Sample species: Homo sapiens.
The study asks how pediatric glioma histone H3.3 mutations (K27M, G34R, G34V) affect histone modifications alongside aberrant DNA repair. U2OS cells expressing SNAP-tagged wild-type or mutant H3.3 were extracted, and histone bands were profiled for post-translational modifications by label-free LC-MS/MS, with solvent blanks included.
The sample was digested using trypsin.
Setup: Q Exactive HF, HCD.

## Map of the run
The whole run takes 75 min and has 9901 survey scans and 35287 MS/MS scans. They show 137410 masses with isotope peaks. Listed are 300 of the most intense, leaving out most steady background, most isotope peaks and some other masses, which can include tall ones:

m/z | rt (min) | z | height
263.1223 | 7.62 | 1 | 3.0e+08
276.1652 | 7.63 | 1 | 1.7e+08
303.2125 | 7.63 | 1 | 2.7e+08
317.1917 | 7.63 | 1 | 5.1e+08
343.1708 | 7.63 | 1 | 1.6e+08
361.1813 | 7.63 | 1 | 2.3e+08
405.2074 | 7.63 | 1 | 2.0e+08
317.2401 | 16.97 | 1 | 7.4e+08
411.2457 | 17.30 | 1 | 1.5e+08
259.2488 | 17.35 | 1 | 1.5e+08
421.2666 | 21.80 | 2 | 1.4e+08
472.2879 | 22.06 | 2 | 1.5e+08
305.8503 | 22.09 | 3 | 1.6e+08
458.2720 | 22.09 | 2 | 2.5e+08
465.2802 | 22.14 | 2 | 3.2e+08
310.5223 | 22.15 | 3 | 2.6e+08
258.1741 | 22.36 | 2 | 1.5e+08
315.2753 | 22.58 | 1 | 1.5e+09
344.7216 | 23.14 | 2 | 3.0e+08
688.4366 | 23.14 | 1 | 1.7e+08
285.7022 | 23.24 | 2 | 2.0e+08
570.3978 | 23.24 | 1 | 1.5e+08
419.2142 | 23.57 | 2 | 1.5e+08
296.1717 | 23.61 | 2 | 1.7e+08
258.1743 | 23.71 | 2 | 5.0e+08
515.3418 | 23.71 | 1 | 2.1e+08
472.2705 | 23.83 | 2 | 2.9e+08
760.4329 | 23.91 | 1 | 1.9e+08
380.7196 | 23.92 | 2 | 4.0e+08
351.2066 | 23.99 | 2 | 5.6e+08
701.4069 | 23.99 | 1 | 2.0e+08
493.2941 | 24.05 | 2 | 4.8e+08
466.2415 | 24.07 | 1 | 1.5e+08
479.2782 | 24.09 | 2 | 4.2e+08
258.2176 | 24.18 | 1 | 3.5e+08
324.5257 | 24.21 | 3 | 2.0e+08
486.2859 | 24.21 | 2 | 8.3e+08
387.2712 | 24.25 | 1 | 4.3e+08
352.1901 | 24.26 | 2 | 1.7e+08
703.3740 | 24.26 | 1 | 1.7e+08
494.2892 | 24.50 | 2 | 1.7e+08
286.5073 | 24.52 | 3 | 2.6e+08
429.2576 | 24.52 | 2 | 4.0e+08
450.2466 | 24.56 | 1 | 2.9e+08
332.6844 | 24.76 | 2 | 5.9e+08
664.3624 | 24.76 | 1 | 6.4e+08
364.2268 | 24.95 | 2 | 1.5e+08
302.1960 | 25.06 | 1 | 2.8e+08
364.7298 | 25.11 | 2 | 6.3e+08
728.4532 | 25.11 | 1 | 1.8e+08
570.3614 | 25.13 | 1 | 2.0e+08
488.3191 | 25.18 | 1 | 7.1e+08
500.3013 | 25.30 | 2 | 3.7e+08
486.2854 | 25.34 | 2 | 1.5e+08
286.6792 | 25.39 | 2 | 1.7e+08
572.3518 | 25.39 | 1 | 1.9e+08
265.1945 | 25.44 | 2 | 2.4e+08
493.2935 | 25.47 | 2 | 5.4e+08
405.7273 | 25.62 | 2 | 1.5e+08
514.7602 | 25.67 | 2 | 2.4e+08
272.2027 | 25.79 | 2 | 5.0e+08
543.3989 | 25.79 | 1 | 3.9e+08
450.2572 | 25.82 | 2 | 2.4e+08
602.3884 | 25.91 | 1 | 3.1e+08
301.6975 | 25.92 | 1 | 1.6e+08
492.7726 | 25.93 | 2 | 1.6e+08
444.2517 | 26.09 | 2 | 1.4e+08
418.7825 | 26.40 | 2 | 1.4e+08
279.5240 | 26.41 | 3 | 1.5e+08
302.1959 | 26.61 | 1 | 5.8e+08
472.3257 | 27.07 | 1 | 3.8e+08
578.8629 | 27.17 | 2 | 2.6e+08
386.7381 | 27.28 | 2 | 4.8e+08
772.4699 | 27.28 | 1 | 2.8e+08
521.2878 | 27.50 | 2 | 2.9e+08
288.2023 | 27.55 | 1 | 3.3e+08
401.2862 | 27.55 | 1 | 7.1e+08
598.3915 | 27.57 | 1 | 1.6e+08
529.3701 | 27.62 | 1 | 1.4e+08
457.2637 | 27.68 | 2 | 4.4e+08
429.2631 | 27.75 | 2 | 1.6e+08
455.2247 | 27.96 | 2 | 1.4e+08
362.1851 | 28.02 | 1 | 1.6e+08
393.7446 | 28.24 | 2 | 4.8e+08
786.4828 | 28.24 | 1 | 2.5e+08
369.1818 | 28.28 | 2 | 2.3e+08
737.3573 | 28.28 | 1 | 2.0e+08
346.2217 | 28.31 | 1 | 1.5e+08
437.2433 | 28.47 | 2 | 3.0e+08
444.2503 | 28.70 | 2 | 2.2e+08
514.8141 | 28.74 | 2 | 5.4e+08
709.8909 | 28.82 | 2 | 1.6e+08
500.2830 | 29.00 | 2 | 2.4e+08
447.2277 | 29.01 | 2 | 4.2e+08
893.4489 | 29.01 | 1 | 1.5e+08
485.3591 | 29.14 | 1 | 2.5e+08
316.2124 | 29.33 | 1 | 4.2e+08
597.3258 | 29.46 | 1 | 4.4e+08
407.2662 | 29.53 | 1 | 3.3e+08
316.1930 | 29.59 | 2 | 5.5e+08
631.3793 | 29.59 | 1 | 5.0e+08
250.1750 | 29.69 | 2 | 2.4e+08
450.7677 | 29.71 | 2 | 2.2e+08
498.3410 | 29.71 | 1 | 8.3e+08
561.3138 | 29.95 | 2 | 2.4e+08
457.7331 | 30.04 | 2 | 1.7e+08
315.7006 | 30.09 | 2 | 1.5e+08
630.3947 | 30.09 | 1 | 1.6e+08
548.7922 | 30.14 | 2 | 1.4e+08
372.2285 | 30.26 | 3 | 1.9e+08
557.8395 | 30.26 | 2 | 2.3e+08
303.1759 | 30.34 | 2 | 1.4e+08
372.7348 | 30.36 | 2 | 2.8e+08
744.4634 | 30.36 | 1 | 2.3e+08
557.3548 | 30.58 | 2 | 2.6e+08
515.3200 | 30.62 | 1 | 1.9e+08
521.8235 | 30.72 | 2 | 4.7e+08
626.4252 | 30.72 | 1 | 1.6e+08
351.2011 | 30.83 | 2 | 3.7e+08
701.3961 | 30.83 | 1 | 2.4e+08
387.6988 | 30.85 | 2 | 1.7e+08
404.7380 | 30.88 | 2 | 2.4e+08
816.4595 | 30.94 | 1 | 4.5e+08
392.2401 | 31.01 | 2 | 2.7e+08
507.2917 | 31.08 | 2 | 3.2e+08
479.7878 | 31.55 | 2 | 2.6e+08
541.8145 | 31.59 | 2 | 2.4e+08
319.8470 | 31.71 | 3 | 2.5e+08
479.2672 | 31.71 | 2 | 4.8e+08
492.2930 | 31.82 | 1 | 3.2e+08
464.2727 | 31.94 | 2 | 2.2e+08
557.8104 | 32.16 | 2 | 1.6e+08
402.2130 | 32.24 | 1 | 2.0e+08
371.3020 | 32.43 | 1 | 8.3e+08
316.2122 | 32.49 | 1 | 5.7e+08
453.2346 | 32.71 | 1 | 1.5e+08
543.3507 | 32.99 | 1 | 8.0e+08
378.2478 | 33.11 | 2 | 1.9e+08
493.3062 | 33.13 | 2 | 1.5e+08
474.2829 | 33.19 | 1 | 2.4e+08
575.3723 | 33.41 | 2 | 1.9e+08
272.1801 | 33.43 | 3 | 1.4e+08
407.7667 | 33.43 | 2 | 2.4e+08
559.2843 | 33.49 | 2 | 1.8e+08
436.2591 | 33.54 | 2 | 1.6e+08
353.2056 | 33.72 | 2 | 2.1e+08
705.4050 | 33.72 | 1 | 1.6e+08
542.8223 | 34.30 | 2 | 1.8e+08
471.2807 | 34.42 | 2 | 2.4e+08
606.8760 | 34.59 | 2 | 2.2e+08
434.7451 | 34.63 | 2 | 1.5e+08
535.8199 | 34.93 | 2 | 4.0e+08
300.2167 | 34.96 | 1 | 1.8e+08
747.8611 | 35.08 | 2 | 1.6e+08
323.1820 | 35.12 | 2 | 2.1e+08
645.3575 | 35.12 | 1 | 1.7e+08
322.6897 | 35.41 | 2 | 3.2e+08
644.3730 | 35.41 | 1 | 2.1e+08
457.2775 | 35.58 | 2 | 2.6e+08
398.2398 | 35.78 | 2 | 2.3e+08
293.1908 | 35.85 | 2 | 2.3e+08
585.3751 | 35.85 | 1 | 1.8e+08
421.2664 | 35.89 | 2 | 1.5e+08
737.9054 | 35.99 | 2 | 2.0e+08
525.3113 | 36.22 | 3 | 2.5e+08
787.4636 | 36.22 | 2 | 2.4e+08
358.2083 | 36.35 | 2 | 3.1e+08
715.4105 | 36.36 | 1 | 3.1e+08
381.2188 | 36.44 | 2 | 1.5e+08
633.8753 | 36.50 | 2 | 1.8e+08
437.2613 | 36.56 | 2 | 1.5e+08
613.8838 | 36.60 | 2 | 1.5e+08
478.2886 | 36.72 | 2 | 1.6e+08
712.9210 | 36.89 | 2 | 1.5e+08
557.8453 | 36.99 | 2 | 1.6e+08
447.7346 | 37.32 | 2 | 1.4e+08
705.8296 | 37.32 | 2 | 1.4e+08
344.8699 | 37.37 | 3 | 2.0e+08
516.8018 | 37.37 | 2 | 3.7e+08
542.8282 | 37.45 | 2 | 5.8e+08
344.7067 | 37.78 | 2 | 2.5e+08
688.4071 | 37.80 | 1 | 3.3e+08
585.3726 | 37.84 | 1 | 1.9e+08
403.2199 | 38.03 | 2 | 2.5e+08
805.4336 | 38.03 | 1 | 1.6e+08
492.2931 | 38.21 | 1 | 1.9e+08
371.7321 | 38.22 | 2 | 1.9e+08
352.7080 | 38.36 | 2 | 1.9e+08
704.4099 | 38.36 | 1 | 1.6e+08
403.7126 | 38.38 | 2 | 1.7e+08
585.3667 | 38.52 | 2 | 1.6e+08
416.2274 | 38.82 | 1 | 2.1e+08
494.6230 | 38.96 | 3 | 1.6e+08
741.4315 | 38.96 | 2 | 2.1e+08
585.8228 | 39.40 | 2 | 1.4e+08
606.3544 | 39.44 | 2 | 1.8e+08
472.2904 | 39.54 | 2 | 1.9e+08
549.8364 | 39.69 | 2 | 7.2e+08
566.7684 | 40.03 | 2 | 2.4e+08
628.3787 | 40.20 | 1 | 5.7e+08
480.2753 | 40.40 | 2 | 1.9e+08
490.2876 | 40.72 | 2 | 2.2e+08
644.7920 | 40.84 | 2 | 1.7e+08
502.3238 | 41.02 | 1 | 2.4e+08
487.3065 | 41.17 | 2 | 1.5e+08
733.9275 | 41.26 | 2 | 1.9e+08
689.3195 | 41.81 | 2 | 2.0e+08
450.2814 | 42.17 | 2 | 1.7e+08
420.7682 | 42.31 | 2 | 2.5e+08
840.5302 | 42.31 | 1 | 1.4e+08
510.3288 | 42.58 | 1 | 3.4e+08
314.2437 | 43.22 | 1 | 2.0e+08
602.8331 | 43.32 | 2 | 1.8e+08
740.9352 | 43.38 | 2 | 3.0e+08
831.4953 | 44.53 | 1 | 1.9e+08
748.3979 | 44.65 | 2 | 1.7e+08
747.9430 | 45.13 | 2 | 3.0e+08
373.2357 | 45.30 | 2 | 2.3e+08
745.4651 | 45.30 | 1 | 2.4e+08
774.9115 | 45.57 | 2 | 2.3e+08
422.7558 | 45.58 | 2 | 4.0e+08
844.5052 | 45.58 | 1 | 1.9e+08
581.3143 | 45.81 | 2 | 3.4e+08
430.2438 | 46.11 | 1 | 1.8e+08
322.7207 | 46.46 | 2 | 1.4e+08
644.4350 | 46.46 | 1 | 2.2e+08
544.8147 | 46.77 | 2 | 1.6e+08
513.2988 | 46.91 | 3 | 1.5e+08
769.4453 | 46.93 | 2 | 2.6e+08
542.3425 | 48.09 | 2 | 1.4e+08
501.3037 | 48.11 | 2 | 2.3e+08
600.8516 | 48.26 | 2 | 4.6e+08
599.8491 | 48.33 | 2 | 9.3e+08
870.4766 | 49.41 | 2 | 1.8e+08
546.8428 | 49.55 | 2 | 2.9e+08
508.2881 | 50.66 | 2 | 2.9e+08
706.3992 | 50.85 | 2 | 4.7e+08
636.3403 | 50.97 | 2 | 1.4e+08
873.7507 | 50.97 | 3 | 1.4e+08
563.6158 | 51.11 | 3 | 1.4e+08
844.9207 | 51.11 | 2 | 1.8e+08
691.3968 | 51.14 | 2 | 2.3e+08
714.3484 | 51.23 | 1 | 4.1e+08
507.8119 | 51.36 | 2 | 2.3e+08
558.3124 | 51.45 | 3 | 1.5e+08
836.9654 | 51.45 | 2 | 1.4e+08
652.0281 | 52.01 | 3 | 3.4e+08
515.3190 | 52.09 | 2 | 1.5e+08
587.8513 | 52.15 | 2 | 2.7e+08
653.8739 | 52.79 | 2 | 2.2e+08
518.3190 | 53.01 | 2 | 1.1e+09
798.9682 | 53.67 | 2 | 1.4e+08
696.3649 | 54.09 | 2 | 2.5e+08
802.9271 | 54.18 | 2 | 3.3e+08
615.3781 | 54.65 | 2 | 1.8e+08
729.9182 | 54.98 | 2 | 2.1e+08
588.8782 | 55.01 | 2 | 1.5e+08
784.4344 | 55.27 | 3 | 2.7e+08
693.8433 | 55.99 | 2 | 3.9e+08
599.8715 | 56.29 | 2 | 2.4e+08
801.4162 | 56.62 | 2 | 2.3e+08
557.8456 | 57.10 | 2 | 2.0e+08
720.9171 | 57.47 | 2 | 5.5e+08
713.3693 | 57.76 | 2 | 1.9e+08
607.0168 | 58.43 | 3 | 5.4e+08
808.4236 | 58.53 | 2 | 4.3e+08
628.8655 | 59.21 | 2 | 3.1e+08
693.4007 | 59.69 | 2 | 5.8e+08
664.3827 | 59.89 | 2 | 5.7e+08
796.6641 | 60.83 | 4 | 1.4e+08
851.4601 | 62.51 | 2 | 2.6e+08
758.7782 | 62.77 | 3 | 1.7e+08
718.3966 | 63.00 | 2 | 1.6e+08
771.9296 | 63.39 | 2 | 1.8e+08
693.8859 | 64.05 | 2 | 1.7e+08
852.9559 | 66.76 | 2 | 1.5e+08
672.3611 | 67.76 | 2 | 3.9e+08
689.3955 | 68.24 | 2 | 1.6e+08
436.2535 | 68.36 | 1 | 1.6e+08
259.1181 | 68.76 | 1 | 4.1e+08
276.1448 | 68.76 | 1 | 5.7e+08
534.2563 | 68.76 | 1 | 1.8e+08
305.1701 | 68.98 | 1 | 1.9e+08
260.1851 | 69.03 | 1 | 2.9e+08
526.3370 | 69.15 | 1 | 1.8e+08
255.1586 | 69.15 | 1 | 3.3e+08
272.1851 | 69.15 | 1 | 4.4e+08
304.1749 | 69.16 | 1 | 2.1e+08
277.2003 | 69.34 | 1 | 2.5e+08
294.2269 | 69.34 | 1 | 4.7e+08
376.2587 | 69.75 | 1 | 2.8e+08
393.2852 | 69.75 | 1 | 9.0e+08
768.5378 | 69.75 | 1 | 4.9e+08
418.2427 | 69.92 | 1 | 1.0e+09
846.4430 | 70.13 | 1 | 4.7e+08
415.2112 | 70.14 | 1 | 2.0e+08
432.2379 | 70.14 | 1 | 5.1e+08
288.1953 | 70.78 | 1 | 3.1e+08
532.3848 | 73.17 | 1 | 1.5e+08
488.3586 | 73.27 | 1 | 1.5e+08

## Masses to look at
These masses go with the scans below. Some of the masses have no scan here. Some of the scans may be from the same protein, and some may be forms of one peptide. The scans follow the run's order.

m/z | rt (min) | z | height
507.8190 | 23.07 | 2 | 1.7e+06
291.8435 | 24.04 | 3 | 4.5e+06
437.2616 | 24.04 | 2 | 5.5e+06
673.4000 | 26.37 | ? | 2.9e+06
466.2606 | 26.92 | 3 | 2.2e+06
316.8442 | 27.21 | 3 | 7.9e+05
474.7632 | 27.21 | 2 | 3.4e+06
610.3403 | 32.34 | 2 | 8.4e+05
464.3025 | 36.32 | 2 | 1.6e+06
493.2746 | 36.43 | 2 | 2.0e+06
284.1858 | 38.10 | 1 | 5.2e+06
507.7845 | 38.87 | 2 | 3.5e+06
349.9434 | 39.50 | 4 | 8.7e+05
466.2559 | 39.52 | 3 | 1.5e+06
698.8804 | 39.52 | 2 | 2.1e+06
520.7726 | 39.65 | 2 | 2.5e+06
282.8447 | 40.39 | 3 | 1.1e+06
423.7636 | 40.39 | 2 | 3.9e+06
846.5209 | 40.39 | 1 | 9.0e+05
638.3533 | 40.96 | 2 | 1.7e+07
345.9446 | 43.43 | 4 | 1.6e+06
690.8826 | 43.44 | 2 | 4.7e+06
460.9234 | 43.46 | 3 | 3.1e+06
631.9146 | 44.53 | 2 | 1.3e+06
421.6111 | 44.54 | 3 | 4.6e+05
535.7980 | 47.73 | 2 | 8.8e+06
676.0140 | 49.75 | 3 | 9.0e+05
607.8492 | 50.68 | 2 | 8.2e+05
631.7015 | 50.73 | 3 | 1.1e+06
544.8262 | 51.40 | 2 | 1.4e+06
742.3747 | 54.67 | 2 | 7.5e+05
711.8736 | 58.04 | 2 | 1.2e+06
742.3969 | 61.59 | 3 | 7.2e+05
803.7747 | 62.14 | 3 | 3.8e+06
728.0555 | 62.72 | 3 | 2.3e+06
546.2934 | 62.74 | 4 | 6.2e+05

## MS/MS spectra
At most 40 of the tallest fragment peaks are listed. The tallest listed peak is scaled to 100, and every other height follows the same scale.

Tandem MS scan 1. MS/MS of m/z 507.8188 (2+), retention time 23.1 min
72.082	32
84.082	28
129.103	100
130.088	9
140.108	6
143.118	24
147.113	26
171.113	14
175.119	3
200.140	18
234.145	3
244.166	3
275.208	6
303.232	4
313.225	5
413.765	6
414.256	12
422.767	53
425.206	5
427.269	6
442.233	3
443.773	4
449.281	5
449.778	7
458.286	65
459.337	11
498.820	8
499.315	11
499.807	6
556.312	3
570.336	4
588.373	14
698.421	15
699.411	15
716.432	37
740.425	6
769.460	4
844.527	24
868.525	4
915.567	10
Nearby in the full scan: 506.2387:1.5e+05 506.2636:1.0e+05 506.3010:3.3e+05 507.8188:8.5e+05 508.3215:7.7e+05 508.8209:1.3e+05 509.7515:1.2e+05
First choice: unidentified

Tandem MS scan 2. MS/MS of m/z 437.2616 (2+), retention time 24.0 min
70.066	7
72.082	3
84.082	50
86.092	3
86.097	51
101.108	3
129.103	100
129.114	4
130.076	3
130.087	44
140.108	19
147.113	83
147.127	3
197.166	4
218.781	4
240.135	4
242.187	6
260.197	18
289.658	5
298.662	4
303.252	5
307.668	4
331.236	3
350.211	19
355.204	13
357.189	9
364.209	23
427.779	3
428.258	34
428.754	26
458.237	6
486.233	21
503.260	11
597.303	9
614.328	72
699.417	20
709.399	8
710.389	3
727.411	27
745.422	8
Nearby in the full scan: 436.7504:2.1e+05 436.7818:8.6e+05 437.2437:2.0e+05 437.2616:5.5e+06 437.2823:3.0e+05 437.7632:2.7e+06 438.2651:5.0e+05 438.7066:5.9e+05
First choice: RAEEKIK
Estimated probability: 95%
Protein: Large ribosomal subunit protein uL15 (RPL27A, P46776)
Ions assigned: 147.113 y1, 260.197 y2, 357.189 b3, 486.233 b4, 614.328 b5, 307.668 b5^2+, 727.411 b6, 364.209 b6^2+, 129.103 y1-H2O, 130.087 y1-NH3, 242.187 y2-H2O, 597.303 b5-NH3, 298.662 b5-H2O^2+, 709.399 b6-H2O, 710.389 b6-NH3, 355.204 b6-H2O^2+, 129.114 a1, 458.237 a4, 699.417 a6, 428.258 parent-H2O^2+, 428.754 parent-NH3^2+, 84.082 K-NH3 immonium, 86.097 L/I immonium, 101.108 K immonium

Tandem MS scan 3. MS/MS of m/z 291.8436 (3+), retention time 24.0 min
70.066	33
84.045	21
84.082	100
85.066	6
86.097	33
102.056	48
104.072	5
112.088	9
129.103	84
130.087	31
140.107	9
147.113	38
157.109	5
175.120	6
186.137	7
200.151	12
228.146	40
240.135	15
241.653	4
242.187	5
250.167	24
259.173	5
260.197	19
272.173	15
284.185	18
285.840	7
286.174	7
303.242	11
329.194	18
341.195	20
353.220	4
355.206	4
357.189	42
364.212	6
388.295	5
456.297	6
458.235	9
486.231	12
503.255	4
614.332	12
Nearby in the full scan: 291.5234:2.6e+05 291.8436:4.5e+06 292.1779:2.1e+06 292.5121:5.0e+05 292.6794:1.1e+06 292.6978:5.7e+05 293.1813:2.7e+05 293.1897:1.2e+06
The same neutral mass as scan 2, in a different charge state and at about the same time. The peaks in common include that scan's b3, b4, b5, b6^2+, y1 and y2.
First choice: RAEEKIK
Estimated probability: 99%
Protein: Large ribosomal subunit protein uL15 (RPL27A, P46776)
Ions assigned: 147.113 y1, 260.197 y2, 388.295 y3, 259.173 y4^2+, 228.146 b2, 357.189 b3, 486.231 b4, 614.332 b5, 364.212 b6^2+, 129.103 y1-H2O, 130.087 y1-NH3, 242.187 y2-H2O, 186.137 y3-NH3^2+, 250.167 y4-H2O^2+, 355.206 b6-H2O^2+, 200.151 a2, 329.194 a3, 458.235 a4, 285.840 parent-H2O^3+, 84.045 E-H2O immonium, 84.082 K-NH3 immonium, 86.097 L/I immonium, 102.056 E immonium, 112.088 R-NH3 immonium, 286.174 parent-H2O^3+ isotope

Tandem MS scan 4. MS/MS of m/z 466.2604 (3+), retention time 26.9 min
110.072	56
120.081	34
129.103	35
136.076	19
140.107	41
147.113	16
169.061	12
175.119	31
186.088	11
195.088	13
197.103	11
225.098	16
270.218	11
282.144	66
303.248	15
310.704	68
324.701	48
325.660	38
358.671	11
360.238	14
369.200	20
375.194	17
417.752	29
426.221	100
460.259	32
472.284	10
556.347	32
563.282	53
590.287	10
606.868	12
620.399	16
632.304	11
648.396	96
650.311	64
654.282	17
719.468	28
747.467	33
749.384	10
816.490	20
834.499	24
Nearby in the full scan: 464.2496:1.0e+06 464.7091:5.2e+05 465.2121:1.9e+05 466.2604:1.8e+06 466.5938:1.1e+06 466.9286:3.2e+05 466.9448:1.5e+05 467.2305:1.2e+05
First choice: K(+56.03)LRGHVSHGHGR
Estimated probability: 65%
Other possibilities: (+56.03)-KLRGHVSHGHGR (15%)
Too few site-determining ions to place the modification firmly.
Protein: Large ribosomal subunit protein uL15 (RPL27A, P46776), if the peptide is right
Ions assigned under the best match: 175.119 y1, 369.200 y3, 426.221 y4, 563.282 y5, 282.144 y5^2+, 650.311 y6, 325.660 y6^2+, 749.384 y7, 375.194 y7^2+, 648.396 b5, 324.701 b5^2+, 747.467 b6, 834.499 b7, 417.752 b7^2+, 632.304 y6-H2O, 816.490 b7-H2O, 270.218 a2, 620.399 a5, 719.468 a6, 460.259 parent-H2O^3+, 195.088 internal GH, 197.103 internal SH-CO, 225.098 internal SH, 110.072 H immonium

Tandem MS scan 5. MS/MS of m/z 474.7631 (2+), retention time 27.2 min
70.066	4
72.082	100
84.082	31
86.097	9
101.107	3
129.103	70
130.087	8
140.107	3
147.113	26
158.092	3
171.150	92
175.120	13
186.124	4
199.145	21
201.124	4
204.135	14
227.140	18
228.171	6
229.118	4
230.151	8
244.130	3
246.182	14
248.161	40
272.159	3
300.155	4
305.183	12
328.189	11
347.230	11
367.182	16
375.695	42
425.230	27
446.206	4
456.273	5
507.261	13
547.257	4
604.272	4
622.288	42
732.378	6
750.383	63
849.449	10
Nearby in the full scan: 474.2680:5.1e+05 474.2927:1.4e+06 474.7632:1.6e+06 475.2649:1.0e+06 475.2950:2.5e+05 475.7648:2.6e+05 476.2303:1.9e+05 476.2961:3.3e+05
First choice: VVKDMATGK
Estimated probability: 99%
Protein: Nucleolysin TIAR (TIAL1, Q01085) (or a close relative)
Ions assigned: 147.113 y1, 204.135 y2, 305.183 y3, 507.261 y5, 622.288 y6, 750.383 y7, 375.695 y7^2+, 849.449 y8, 425.230 y8^2+, 199.145 b2, 129.103 y1-H2O, 130.087 y1-NH3, 186.124 y2-H2O, 604.272 y6-H2O, 732.378 y7-H2O, 367.182 y7-NH3^2+, 171.150 a2, 228.171 internal VK, 244.130 internal KD, 446.206 internal KDMA, 72.082 V immonium, 84.082 K-NH3 immonium, 101.107 K immonium

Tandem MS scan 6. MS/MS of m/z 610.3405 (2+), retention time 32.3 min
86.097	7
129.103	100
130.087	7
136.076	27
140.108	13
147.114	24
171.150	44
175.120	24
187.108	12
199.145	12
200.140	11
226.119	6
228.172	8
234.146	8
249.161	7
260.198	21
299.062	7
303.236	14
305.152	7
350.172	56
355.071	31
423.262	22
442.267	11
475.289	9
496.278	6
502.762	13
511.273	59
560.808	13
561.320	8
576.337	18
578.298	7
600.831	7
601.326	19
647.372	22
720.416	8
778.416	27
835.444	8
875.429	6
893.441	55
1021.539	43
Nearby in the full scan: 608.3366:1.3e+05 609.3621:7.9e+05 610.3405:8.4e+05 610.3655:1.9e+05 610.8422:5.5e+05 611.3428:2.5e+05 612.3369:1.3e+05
Against scan 5, this peptide measures about 271.15 Da heavier. The peaks in common include scan 5's b2 and y1. Shifted by that mass: scan 5's y2 to 475.289 (y4 here), y3 to 576.337 (y5 here), y5 to 778.416 (y7 here), y6 to 893.441 (y8 here), y7 to 1021.539 (y9 here).
First choice: VVKDMATGK(+56.03)SK
Estimated probability: 85%
Protein: Nucleolysin TIAR (TIAL1, Q01085) (or a close relative)
Ions assigned: 147.114 y1, 234.146 y2, 475.289 y4, 576.337 y5, 647.372 y6, 778.416 y7, 893.441 y8, 1021.539 y9, 511.273 y9^2+, 560.808 y10^2+, 199.145 b2, 442.267 b4, 129.103 y1-H2O, 130.087 y1-NH3, 875.429 y8-H2O, 502.762 y9-NH3^2+, 171.150 a2, 228.172 internal VK

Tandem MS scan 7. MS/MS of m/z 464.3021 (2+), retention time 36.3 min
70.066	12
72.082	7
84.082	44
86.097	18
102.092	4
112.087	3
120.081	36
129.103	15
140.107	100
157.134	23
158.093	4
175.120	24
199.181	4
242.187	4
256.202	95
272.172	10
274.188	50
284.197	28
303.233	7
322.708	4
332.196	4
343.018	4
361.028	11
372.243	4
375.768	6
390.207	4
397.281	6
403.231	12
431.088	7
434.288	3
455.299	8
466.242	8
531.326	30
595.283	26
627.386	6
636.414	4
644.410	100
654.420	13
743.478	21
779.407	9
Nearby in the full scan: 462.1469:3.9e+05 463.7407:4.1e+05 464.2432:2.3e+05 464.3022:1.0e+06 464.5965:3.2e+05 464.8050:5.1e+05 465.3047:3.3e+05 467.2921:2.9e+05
First choice: K(+56.03)VLKEVR
Estimated probability: 85%
Protein: ADP-ribosylation factor GTPase-activating protein 1 (ARFGAP1, Q8N6T3)
Ions assigned: 175.120 y1, 274.188 y2, 403.231 y3, 531.326 y4, 644.410 y5, 322.708 y5^2+, 743.478 y6, 372.243 y6^2+, 284.197 b2, 397.281 b3, 654.420 b5, 158.093 y1-NH3, 627.386 y5-NH3, 636.414 b5-H2O, 157.134 a1, 256.202 a2, 455.299 parent-H2O^2+, 242.187 internal LK, 72.082 V immonium, 84.082 K-NH3 immonium, 86.097 L/I immonium, 112.087 R-NH3 immonium

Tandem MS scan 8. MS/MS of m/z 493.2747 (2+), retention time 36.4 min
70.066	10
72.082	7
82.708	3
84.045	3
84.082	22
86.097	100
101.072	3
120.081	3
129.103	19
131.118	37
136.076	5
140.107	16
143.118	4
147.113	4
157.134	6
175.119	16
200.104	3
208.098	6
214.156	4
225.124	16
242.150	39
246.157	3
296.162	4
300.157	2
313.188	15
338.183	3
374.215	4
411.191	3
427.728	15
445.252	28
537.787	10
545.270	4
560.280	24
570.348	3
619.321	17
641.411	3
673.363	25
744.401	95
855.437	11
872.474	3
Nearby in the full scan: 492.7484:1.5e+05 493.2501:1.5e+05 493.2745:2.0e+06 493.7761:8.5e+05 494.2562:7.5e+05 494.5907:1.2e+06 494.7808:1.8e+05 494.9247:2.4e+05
First choice: LQALDAQAR
Estimated probability: 99%
Protein: Ras association domain-containing protein 7 (RASSF7, Q02833)
Ions assigned: 175.119 y1, 246.157 y2, 374.215 y3, 445.252 y4, 560.280 y5, 673.363 y6, 744.401 y7, 242.150 b2, 313.188 b3, 855.437 y8-NH3, 427.728 y8-H2O^2+, 225.124 b2-NH3, 296.162 b3-NH3, 214.156 a2, 200.104 internal QA, 300.157 internal ALD, 84.045 Q-NH3 immonium, 86.097 L/I immonium, 101.072 Q immonium

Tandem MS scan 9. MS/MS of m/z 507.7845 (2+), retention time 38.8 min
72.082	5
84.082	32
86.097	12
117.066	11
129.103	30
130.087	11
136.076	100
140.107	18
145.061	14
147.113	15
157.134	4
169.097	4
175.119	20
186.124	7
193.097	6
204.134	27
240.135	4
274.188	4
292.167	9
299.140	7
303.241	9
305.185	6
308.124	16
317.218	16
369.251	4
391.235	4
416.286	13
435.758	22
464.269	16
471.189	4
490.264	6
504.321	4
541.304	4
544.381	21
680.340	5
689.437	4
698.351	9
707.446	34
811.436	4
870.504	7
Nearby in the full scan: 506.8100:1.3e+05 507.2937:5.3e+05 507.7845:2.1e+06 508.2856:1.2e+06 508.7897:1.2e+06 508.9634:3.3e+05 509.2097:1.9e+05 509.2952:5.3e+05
First choice: SGYYKVLGK
Estimated probability: 99%
Protein: Large ribosomal subunit protein uL15 (RPL27A, P46776)
Ions assigned: 147.113 y1, 204.134 y2, 317.218 y3, 416.286 y4, 544.381 y5, 707.446 y6, 870.504 y7, 435.758 y7^2+, 464.269 y8^2+, 145.061 b2, 308.124 b3, 471.189 b4, 698.351 b6, 811.436 b7, 129.103 y1-H2O, 130.087 y1-NH3, 186.124 y2-H2O, 680.340 b6-H2O, 117.066 a2, 292.167 internal YK, 391.235 internal YKV, 504.321 internal YKVL, 72.082 V immonium, 84.082 K-NH3 immonium, 86.097 L/I immonium, 136.076 Y immonium

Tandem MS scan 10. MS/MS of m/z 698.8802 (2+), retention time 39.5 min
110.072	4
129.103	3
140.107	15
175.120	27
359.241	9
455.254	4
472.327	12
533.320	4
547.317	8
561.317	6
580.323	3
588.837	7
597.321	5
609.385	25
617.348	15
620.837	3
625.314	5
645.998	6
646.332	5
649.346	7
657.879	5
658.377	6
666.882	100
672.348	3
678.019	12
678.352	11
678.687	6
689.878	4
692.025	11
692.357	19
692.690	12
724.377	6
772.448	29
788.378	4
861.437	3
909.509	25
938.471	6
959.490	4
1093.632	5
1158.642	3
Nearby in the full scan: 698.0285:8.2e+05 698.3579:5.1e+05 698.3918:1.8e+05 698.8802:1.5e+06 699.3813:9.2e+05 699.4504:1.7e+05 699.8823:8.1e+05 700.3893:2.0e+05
First choice: VGM(+15.99)K(+56.03)HYHLK(+56.03)R
Estimated probability: 90%
Protein: Large ribosomal subunit protein uL15 (RPL27A, P46776)
Ions assigned: 175.120 y1, 359.241 y2, 472.327 y3, 609.385 y4, 772.448 y5, 909.509 y6, 455.254 y6^2+, 1093.632 y7, 547.317 y7^2+, 620.837 y8^2+, 649.346 y9^2+, 625.314 b5, 788.378 b6, 588.837 y8-CH4SO^2+, 617.348 y9-CH4SO^2+, 561.317 b5-CH4SO, 724.377 b6-CH4SO, 861.437 b7-CH4SO, 1158.642 b9-CH4SO, 129.103 a2, 597.321 a5, 666.882 parent-CH4SO^2+, 689.878 parent-H2O^2+, 110.072 H immonium

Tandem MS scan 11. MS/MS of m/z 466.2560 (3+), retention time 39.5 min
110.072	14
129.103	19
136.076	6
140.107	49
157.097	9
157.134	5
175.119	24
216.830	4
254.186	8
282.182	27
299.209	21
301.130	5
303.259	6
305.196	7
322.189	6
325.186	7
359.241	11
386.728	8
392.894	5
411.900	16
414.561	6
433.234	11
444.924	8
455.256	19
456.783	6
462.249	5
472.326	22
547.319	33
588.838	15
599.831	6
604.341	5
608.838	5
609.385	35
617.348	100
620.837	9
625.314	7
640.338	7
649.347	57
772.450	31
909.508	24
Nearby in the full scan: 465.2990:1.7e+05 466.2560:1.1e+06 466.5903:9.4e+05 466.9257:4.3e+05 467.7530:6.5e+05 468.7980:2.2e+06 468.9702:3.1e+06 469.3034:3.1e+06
Same neutral mass as scan 10, at another charge and at about the same time. Shared peaks include that scan's y3, y4, y5, y6, y6^2+, y7^2+, y8^2+ and y9^2+.
First choice: VGM(+15.99)K(+56.03)HYHLK(+56.03)R
Estimated probability: 90%
Protein: Large ribosomal subunit protein uL15 (RPL27A, P46776)
Ions assigned: 175.119 y1, 359.241 y2, 472.326 y3, 609.385 y4, 305.196 y4^2+, 772.450 y5, 386.728 y5^2+, 909.508 y6, 455.256 y6^2+, 547.319 y7^2+, 620.837 y8^2+, 649.347 y9^2+, 433.234 y9^3+, 157.097 b2, 625.314 b5, 588.838 y8-CH4SO^2+, 617.348 y9-CH4SO^2+, 129.103 a2, 444.924 parent-CH4SO^3+, 301.130 internal HY, 322.189 internal K(+56.03)H, 110.072 H immonium, 136.076 Y immonium

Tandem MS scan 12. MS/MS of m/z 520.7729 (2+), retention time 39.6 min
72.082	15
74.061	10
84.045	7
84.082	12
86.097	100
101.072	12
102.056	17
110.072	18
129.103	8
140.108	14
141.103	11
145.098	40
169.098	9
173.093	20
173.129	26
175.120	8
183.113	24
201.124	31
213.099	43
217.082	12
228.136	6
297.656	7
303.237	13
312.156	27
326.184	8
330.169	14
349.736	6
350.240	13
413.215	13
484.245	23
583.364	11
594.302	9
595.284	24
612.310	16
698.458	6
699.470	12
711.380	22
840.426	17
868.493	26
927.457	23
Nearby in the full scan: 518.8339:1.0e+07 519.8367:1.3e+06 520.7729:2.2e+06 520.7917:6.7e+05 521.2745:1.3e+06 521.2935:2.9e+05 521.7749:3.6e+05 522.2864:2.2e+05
First choice: LSEVQASLHG
Estimated probability: 99%
Protein: DnaJ homolog subfamily B member 12 (DNAJB12, Q9NXW2)
Ions assigned: 213.099 y2, 326.184 y3, 413.215 y4, 484.245 y5, 612.310 y6, 711.380 y7, 840.426 y8, 927.457 y9, 201.124 b2, 330.169 b3, 594.302 y6-H2O, 595.284 y6-NH3, 297.656 y6-H2O^2+, 183.113 b2-H2O, 312.156 b3-H2O, 173.129 a2, 217.082 internal SE, 228.136 internal VQ, 72.082 V immonium, 84.045 E-H2O immonium, 86.097 L/I immonium, 101.072 Q immonium, 102.056 E immonium, 110.072 H immonium

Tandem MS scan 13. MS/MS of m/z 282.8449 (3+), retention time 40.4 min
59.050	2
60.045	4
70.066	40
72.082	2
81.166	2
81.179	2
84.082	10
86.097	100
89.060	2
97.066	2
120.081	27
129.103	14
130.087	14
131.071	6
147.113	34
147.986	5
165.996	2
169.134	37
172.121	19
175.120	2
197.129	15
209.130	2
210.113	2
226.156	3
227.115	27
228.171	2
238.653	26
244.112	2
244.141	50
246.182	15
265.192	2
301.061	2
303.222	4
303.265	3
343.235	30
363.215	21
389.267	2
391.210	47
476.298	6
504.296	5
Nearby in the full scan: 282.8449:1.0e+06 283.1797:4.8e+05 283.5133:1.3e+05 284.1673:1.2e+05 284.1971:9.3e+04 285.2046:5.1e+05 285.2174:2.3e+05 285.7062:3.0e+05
First choice: SRFLPVK
Estimated probability: 95%
Protein: UTP--glucose-1-phosphate uridylyltransferase (UGP2, Q16851)
Ions assigned: 147.113 y1, 246.182 y2, 343.235 y3, 172.121 y3^2+, 244.141 b2, 391.210 b3, 504.296 b4, 129.103 y1-H2O, 130.087 y1-NH3, 228.171 y2-H2O, 227.115 b2-NH3, 60.045 a1, 363.215 a3, 476.298 a4, 169.134 internal PV-CO, 197.129 internal PV, 70.066 P immonium, 72.082 V immonium, 84.082 K-NH3 immonium, 86.097 L/I immonium, 120.081 F immonium

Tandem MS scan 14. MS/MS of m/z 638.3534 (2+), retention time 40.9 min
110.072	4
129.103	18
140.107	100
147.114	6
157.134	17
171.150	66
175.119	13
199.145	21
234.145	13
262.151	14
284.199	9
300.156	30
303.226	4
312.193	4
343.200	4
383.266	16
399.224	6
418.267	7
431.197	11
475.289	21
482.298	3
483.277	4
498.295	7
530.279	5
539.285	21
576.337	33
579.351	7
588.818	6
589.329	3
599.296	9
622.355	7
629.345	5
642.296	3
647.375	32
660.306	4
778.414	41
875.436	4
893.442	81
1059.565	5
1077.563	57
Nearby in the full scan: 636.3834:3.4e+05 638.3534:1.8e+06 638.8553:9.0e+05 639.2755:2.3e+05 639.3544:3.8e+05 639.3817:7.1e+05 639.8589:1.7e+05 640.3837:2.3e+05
Relative to scan 6, the neutral mass is about 56.03 Da heavier. Recurring here: scan 6's b2, y1, y2, y4, y5, y6, y7 and y8. Shifted by that mass, divided by the ion's charge: scan 6's b4 to 498.295, y9 to 1077.563, y9^2+ to 539.285, y10^2+ to 588.818.
First choice: VVK(+56.03)DMATGK(+56.03)SK
Estimated probability: 90%
Protein: Nucleolysin TIAR (TIAL1, Q01085) (or a close relative)
Ions assigned: 147.114 y1, 234.145 y2, 418.267 y3, 475.289 y4, 576.337 y5, 647.375 y6, 778.414 y7, 893.442 y8, 1077.563 y9, 539.285 y9^2+, 588.818 y10^2+, 199.145 b2, 383.266 b3, 498.295 b4, 129.103 y1-H2O, 875.436 y8-H2O, 530.279 y9-H2O^2+, 171.150 a2, 284.199 internal VK(+56.03), 300.156 internal K(+56.03)D, 343.200 internal TGK(+56.03), 399.224 internal VK(+56.03)D, 431.197 internal K(+56.03)DM

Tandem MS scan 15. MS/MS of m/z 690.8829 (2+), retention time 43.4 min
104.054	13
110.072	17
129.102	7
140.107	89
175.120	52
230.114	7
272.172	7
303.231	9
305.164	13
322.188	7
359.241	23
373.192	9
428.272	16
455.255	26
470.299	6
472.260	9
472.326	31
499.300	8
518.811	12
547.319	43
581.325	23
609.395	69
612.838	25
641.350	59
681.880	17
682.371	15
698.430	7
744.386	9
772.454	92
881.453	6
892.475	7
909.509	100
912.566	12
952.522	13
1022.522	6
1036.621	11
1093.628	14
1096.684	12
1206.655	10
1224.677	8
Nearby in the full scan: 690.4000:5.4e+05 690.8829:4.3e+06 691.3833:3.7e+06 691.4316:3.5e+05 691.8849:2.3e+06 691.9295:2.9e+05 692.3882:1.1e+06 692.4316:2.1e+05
Against scan 10, the neutral mass is about 15.99 Da lighter. Shared peaks include that scan's y1, y2, y3, y5, y6, y6^2+, y7 and y7^2+. Moved by the same mass, divided by the ion's charge: that scan's y8^2+ to 612.838, y9^2+ to 641.350.
First choice: VGMK(+56.03)HYHLK(+56.03)R
Estimated probability: 90%
Protein: Large ribosomal subunit protein uL15 (RPL27A, P46776)
Ions assigned: 175.120 y1, 359.241 y2, 472.326 y3, 772.454 y5, 909.509 y6, 455.255 y6^2+, 1093.628 y7, 547.319 y7^2+, 1224.677 y8, 612.838 y8^2+, 641.350 y9^2+, 472.260 b4, 305.164 b5^2+, 1022.522 b8, 1206.655 b9, 892.475 y6-NH3, 129.102 a2, 681.880 parent-H2O^2+, 682.371 parent-NH3^2+, 322.188 internal K(+56.03)H, 373.192 internal GMK(+56.03), 104.054 M immonium, 110.072 H immonium

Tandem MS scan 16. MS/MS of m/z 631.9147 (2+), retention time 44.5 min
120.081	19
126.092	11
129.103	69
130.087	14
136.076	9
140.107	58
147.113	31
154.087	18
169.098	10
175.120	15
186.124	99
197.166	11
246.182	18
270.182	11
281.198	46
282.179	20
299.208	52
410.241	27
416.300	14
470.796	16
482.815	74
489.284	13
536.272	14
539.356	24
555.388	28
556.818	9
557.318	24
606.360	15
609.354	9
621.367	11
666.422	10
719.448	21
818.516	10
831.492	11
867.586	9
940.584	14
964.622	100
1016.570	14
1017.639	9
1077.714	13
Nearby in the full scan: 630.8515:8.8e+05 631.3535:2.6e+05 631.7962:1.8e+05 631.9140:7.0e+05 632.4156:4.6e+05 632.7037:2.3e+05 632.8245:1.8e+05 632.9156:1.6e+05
First choice: GKLPK(+56.03)QPVIVK
Estimated probability: 85%
Protein: Large ribosomal subunit protein uL15 (RPL27A, P46776)
Ions assigned: 147.113 y1, 246.182 y2, 555.388 y5, 964.622 y8, 482.815 y8^2+, 1077.714 y9, 539.356 y9^2+, 186.124 b2, 299.208 b3, 1017.639 b9, 129.103 y1-H2O, 130.087 y1-NH3, 666.422 y6-NH3, 169.098 b2-NH3, 281.198 b3-H2O, 282.179 b3-NH3, 410.241 internal PK(+56.03)Q, 606.360 internal PK(+56.03)QPV, 719.448 internal PK(+56.03)QPVI

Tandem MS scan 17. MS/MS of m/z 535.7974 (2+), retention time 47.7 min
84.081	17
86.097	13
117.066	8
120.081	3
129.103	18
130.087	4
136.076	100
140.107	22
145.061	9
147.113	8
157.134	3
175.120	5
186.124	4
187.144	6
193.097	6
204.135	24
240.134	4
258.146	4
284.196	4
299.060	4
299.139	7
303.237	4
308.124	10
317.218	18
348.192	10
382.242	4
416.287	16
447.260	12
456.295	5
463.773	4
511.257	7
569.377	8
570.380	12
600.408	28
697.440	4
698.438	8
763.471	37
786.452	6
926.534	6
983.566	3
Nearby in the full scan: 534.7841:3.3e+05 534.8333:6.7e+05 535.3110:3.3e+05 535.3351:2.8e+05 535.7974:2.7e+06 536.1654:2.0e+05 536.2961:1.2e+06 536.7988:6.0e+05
Against scan 9, this peptide measures about 56.03 Da heavier. The peaks in common include scan 9's b2, b3, y1, y2, y3 and y4. Shifted by that mass, divided by the ion's charge: that scan's y5 to 600.408, y6 to 763.471, y7 to 926.534, y7^2+ to 463.773.
First choice: SGYYK(+56.03)VLGK
Estimated probability: 90%
Protein: Large ribosomal subunit protein uL15 (RPL27A, P46776)
Ions assigned: 147.113 y1, 204.135 y2, 317.218 y3, 416.287 y4, 600.408 y5, 763.471 y6, 382.242 y6^2+, 926.534 y7, 463.773 y7^2+, 983.566 y8, 145.061 b2, 308.124 b3, 129.103 y1-H2O, 130.087 y1-NH3, 186.124 y2-H2O, 117.066 a2, 284.196 internal K(+56.03)V, 348.192 internal YK(+56.03), 447.260 internal YK(+56.03)V, 511.257 internal YYK(+56.03), 84.081 K-NH3 immonium, 86.097 L/I immonium, 136.076 Y immonium

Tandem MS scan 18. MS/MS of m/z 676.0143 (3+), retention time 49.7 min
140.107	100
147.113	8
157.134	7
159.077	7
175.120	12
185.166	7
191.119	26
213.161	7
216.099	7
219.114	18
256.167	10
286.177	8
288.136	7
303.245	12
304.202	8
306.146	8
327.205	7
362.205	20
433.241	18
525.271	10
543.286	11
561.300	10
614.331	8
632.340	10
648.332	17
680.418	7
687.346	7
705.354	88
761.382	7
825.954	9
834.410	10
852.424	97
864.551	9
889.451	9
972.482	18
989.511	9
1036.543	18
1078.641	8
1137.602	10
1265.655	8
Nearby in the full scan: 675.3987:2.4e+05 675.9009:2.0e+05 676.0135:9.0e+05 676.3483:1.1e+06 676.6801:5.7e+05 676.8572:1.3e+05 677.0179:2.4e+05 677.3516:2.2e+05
First choice: FASAAK(+56.03)EGATK(+56.03)FGSQASQK
Estimated probability: 90%
Protein: ADP-ribosylation factor GTPase-activating protein 1 (ARFGAP1, Q8N6T3)
Ions assigned: 147.113 y1, 362.205 y3, 433.241 y4, 561.300 y5, 648.332 y6, 705.354 y7, 852.424 y8, 1036.543 y9, 1137.602 y10, 1265.655 y12, 219.114 b2, 306.146 b3, 632.340 b6, 761.382 b7, 889.451 b9, 543.286 y5-H2O, 687.346 y7-H2O, 834.410 y8-H2O, 288.136 b3-H2O, 614.331 b6-H2O, 972.482 b10-H2O, 191.119 a2, 159.077 internal AS, 216.099 internal SQ, 256.167 internal AK(+56.03), 286.177 internal TK(+56.03), 327.205 internal AAK(+56.03)

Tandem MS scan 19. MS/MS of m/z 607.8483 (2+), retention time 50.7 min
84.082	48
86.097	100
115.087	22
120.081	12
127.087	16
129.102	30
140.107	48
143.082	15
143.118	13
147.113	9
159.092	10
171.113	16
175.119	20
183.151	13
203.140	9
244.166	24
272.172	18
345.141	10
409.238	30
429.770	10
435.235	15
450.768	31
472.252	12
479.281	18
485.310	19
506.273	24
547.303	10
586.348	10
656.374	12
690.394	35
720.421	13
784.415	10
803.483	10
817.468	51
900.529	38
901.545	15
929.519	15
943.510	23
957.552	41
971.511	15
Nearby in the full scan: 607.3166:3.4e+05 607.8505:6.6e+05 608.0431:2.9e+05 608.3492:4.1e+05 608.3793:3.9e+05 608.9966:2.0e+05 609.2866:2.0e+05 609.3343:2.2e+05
First choice: SGLGPIK(+56.03)AYPR
Estimated probability: 90%
Protein: Zinc finger protein 385A (ZNF385A, Q96PM9)
Ions assigned: 175.119 y1, 272.172 y2, 435.235 y3, 506.273 y4, 690.394 y5, 803.483 y6, 900.529 y7, 450.768 y7^2+, 957.552 y8, 479.281 y8^2+, 143.118 internal GL-CO, 171.113 internal GL, 86.097 L/I immonium

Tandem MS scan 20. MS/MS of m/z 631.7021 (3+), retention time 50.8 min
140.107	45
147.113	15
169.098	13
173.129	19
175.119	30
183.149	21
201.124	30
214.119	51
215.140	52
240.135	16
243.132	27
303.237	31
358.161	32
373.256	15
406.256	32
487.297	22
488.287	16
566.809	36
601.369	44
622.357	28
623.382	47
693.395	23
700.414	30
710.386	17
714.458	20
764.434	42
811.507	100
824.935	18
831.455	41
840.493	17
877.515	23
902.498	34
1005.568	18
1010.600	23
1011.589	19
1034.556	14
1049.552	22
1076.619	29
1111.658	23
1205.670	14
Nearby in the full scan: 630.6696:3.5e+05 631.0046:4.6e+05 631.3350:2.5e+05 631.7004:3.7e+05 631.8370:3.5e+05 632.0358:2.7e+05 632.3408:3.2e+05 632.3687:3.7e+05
First choice: VNAAKNK(+56.03)TGAAPIIDVVR
Estimated probability: 60%
Other possibilities: VNAAK(+56.03)NKTGAAPIIDVVR (30%)
Too few site-determining ions to place the modification firmly.
Protein: Large ribosomal subunit protein uL15 (RPL27A, P46776)
Ions assigned under the best match: 175.119 y1, 373.256 y3, 488.287 y4, 601.369 y5, 714.458 y6, 811.507 y7, 406.256 y7^2+, 1010.600 y10, 1111.658 y11, 840.493 y16^2+, 214.119 b2, 764.434 b7-H2O, 240.135 internal AAP

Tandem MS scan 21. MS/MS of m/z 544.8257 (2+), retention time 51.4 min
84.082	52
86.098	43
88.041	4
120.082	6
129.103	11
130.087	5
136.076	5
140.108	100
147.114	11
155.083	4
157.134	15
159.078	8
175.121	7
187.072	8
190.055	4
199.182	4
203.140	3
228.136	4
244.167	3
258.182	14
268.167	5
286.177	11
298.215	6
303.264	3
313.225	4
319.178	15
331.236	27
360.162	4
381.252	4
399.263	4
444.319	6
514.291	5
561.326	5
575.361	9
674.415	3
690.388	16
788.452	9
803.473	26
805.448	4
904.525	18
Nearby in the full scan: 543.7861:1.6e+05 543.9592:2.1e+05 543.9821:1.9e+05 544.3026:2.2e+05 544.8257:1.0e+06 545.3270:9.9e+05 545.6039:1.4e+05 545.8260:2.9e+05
First choice: K(+56.03)TLDMIK(+56.03)K
Estimated probability: 80%
Other possibilities: (+56.03)-KTLDMIK(+56.03)K (10%)
Too few site-determining ions to place the modification firmly.
Protein: Endoplasmin (HSP90B1, P14625) (or a close relative)
Ions assigned under the best match: 147.114 y1, 331.236 y2, 444.319 y3, 575.361 y4, 690.388 y5, 803.473 y6, 904.525 y7, 286.177 b2, 399.263 b3, 514.291 b4, 129.103 y1-H2O, 130.087 y1-NH3, 313.225 y2-H2O, 268.167 b2-H2O, 381.252 b3-H2O, 157.134 a1, 258.182 a2, 298.215 internal IK(+56.03), 360.162 internal LDM, 84.082 K-NH3 immonium, 86.098 L/I immonium, 88.041 D immonium

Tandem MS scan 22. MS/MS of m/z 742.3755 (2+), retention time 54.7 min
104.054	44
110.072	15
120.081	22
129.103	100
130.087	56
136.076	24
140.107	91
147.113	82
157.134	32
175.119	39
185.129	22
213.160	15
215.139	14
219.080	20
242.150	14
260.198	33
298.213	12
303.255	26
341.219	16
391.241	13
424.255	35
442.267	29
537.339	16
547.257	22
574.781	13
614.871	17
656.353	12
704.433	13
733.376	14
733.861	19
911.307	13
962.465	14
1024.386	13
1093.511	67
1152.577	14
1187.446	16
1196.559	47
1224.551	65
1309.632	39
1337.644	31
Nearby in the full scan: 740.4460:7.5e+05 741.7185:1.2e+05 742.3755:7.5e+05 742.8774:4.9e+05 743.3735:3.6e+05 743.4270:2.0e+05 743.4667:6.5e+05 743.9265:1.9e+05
First choice: MSLNERFTNMLK
Estimated probability: 90%
Protein: Chromatin target of PRMT1 protein (CHTOP, Q9Y3Y2)
Ions assigned: 147.113 y1, 260.198 y2, 391.241 y3, 1152.577 y9, 219.080 b2, 1093.511 b9, 547.257 b9^2+, 1224.551 b10, 1337.644 b11, 129.103 y1-H2O, 130.087 y1-NH3, 1196.559 a10, 733.376 parent-H2O^2+, 733.861 parent-NH3^2+, 104.054 M immonium, 120.081 F immonium

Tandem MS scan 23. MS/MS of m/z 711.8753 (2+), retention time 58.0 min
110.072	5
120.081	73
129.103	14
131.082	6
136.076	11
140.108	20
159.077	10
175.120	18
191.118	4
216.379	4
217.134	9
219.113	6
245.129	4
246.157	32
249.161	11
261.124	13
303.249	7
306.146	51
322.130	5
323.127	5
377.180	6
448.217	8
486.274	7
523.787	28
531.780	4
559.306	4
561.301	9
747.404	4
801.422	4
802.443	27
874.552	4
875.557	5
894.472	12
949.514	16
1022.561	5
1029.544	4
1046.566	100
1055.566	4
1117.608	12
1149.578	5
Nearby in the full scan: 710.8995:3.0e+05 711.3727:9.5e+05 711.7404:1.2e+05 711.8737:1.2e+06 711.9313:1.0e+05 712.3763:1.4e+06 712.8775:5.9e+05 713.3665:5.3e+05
First choice: SAFAPFGK(+56.03)ISDAR
Estimated probability: 90%
Protein: Nucleolysin TIAR (TIAL1, Q01085)
Ions assigned: 175.120 y1, 246.157 y2, 448.217 y4, 561.301 y5, 802.443 y7, 949.514 y8, 1046.566 y9, 523.787 y9^2+, 1117.608 y10, 559.306 y10^2+, 159.077 b2, 306.146 b3, 377.180 b4, 1029.544 y9-NH3, 131.082 a2, 191.118 internal AF-CO, 217.134 internal PF-CO, 219.113 internal AF, 245.129 internal PF, 486.274 internal PFGK(+56.03), 120.081 F immonium

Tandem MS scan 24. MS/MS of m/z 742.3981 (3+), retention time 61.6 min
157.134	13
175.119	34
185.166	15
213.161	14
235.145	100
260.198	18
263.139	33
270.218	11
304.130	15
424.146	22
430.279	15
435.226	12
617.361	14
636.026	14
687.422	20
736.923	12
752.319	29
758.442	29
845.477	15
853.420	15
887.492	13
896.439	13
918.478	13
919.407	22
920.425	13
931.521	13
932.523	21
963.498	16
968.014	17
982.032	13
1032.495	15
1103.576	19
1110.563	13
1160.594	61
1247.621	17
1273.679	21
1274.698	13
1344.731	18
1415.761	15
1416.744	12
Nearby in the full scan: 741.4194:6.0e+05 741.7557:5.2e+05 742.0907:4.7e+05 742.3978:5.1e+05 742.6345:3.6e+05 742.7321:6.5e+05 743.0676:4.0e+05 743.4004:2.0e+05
First choice: YVASYLLAALGGNSSPSAKDIK
Estimated probability: 90%
Protein: Large ribosomal subunit protein P2 (RPLP2, P05387)
Ions assigned: 260.198 y2, 758.442 y7, 845.477 y8, 1103.576 y11, 1160.594 y12, 1273.679 y13, 1344.731 y14, 1415.761 y15, 982.032 y20^2+, 263.139 b2, 235.145 a2, 435.226 internal ASYL

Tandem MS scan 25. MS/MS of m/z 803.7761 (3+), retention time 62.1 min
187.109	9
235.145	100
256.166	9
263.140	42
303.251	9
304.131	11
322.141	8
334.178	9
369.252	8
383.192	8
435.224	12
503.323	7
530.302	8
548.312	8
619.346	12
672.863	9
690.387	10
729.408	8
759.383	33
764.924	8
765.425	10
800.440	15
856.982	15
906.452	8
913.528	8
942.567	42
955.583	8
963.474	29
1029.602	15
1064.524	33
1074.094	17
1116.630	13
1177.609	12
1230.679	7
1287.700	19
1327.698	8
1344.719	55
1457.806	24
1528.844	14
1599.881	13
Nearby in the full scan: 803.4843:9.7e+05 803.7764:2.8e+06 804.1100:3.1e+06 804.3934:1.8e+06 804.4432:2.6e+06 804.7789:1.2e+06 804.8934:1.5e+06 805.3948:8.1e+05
Relative to scan 24, this peptide measures about 184.13 Da heavier. The peaks in common include that scan's b2. Moved by the same mass: that scan's y7 to 942.567 (y8 here), y8 to 1029.602 (y9 here), y11 to 1287.700 (y12 here), y12 to 1344.719 (y13 here), y13 to 1457.806 (y14 here).
First choice: YVASYLLAALGGNSSPSAK(+56.03)DIKK
Estimated probability: 75%
Other possibilities: YVASYLLAALGGNSSPSAKDIK(+56.03)K (10%)
Too few site-determining ions to place the modification firmly.
Protein: Large ribosomal subunit protein P2 (RPLP2, P05387)
Ions assigned under the best match: 503.323 y4, 942.567 y8, 1029.602 y9, 1116.630 y10, 1230.679 y11, 1287.700 y12, 1344.719 y13, 672.863 y13^2+, 1457.806 y14, 729.408 y14^2+, 1528.844 y15, 764.924 y15^2+, 1599.881 y16, 800.440 y16^2+, 856.982 y17^2+, 913.528 y18^2+, 1074.094 y21^2+, 263.140 b2, 334.178 b3, 1327.698 y13-NH3, 235.145 a2, 256.166 internal AK(+56.03), 304.131 internal ASY-H2O, 322.141 internal ASY, 369.252 internal LLAA, 435.224 internal ASYL, 765.425 y15^2+ isotope

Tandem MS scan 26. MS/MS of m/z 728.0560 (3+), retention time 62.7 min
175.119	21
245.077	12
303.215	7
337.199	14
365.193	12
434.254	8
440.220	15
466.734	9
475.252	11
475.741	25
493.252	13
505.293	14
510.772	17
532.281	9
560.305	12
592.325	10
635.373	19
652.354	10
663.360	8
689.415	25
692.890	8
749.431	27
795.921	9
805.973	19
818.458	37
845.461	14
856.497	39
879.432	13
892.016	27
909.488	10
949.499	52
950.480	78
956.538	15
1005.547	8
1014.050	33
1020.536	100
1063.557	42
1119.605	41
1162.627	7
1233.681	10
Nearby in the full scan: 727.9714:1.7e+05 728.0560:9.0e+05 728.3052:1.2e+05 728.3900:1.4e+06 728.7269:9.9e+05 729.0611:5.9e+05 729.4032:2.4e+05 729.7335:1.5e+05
First choice: GLGHQVATDALVAMEK(+56.03)AMKR
Estimated probability: 90%
Protein: RNA-splicing ligase RtcB homolog (RTCB, Q9Y3I0)
Ions assigned: 175.119 y1, 303.215 y2, 434.254 y3, 505.293 y4, 689.415 y5, 818.458 y6, 949.499 y7, 475.252 y7^2+, 1020.536 y8, 510.772 y8^2+, 1119.605 y9, 560.305 y9^2+, 795.921 y14^2+, 845.461 y15^2+, 909.488 y16^2+, 365.193 b4, 493.252 b5, 592.325 b6, 663.360 b7, 879.432 b9, 440.220 b9^2+, 950.480 b10, 475.741 b10^2+, 1063.557 b11, 532.281 b11^2+, 1162.627 b12, 466.734 b10-H2O^2+, 337.199 a4

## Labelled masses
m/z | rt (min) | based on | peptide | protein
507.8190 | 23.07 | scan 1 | unknown | -
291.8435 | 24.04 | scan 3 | RAEEKIK | RPL27A
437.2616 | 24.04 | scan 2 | RAEEKIK | RPL27A
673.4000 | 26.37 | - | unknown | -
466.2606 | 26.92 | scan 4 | K(+56.03)LRGHVSHGHGR (uncertain) | RPL27A, if the peptide is right
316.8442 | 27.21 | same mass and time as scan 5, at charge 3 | VVKDMATGK | TIAL1 (or a close relative)
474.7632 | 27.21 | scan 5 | VVKDMATGK | TIAL1 (or a close relative)
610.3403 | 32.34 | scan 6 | VVKDMATGK(+56.03)SK | TIAL1 (or a close relative)
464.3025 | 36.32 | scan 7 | K(+56.03)VLKEVR | ARFGAP1
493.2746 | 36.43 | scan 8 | LQALDAQAR | RASSF7
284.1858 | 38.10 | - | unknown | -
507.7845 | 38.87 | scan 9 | SGYYKVLGK | RPL27A
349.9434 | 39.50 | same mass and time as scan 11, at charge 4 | VGM(+15.99)K(+56.03)HYHLK(+56.03)R | RPL27A
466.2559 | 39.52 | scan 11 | VGM(+15.99)K(+56.03)HYHLK(+56.03)R | RPL27A
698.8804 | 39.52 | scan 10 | VGM(+15.99)K(+56.03)HYHLK(+56.03)R | RPL27A
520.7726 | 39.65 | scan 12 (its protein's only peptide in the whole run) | LSEVQASLHG | DNAJB12 (rests on one peptide)
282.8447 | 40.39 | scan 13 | SRFLPVK | UGP2
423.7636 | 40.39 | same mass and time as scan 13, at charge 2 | SRFLPVK | UGP2
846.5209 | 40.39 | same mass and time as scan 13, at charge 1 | SRFLPVK | UGP2
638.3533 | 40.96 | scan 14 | VVK(+56.03)DMATGK(+56.03)SK | TIAL1 (or a close relative)
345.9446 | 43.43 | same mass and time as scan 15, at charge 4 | VGMK(+56.03)HYHLK(+56.03)R | RPL27A
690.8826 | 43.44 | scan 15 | VGMK(+56.03)HYHLK(+56.03)R | RPL27A
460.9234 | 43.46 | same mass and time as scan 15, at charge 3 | VGMK(+56.03)HYHLK(+56.03)R | RPL27A
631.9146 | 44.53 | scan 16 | GKLPK(+56.03)QPVIVK | RPL27A
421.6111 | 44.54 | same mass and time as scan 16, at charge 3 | GKLPK(+56.03)QPVIVK | RPL27A
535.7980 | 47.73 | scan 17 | SGYYK(+56.03)VLGK | RPL27A
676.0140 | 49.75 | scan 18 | FASAAK(+56.03)EGATK(+56.03)FGSQASQK | ARFGAP1
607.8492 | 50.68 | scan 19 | SGLGPIK(+56.03)AYPR | ZNF385A
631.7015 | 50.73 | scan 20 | VNAAKNK(+56.03)TGAAPIIDVVR (site uncertain) | RPL27A
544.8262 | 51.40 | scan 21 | K(+56.03)TLDMIK(+56.03)K (site uncertain) | HSP90B1 (or a close relative)
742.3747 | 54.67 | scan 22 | MSLNERFTNMLK | CHTOP
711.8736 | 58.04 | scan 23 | SAFAPFGK(+56.03)ISDAR | TIAL1
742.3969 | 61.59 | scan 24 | YVASYLLAALGGNSSPSAKDIK | RPLP2
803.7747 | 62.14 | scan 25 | YVASYLLAALGGNSSPSAK(+56.03)DIKK (site uncertain) | RPLP2
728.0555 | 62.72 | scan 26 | GLGHQVATDALVAMEK(+56.03)AMKR | RTCB
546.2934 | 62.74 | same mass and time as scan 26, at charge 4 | GLGHQVATDALVAMEK(+56.03)AMKR | RTCB

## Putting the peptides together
- Scans 2, 3, 9, 10, 11, 15, 16, 17 and 20: 5 peptides of Large ribosomal subunit protein uL15 (RPL27A, P46776). These scans cover residues 56-65, 88-125 and 132-138 of its 148 residues. Scan 4 may belong here too.
- Scans 5, 6, 14 and 23: 3 peptides of Nucleolysin TIAR (TIAL1, Q01085). These scans cover residues 115-138 of its 375 residues. 2 of the peptides could also come from a close relative.
- Scans 7 and 18: 2 peptides of ADP-ribosylation factor GTPase-activating protein 1 (ARFGAP1, Q8N6T3). These scans cover residues 8-14 and 221-239 of its 406 residues.
- Scans 24 and 25: 2 peptides of Large ribosomal subunit protein P2 (RPLP2, P05387). These scans cover residues 3-25 of its 115 residues.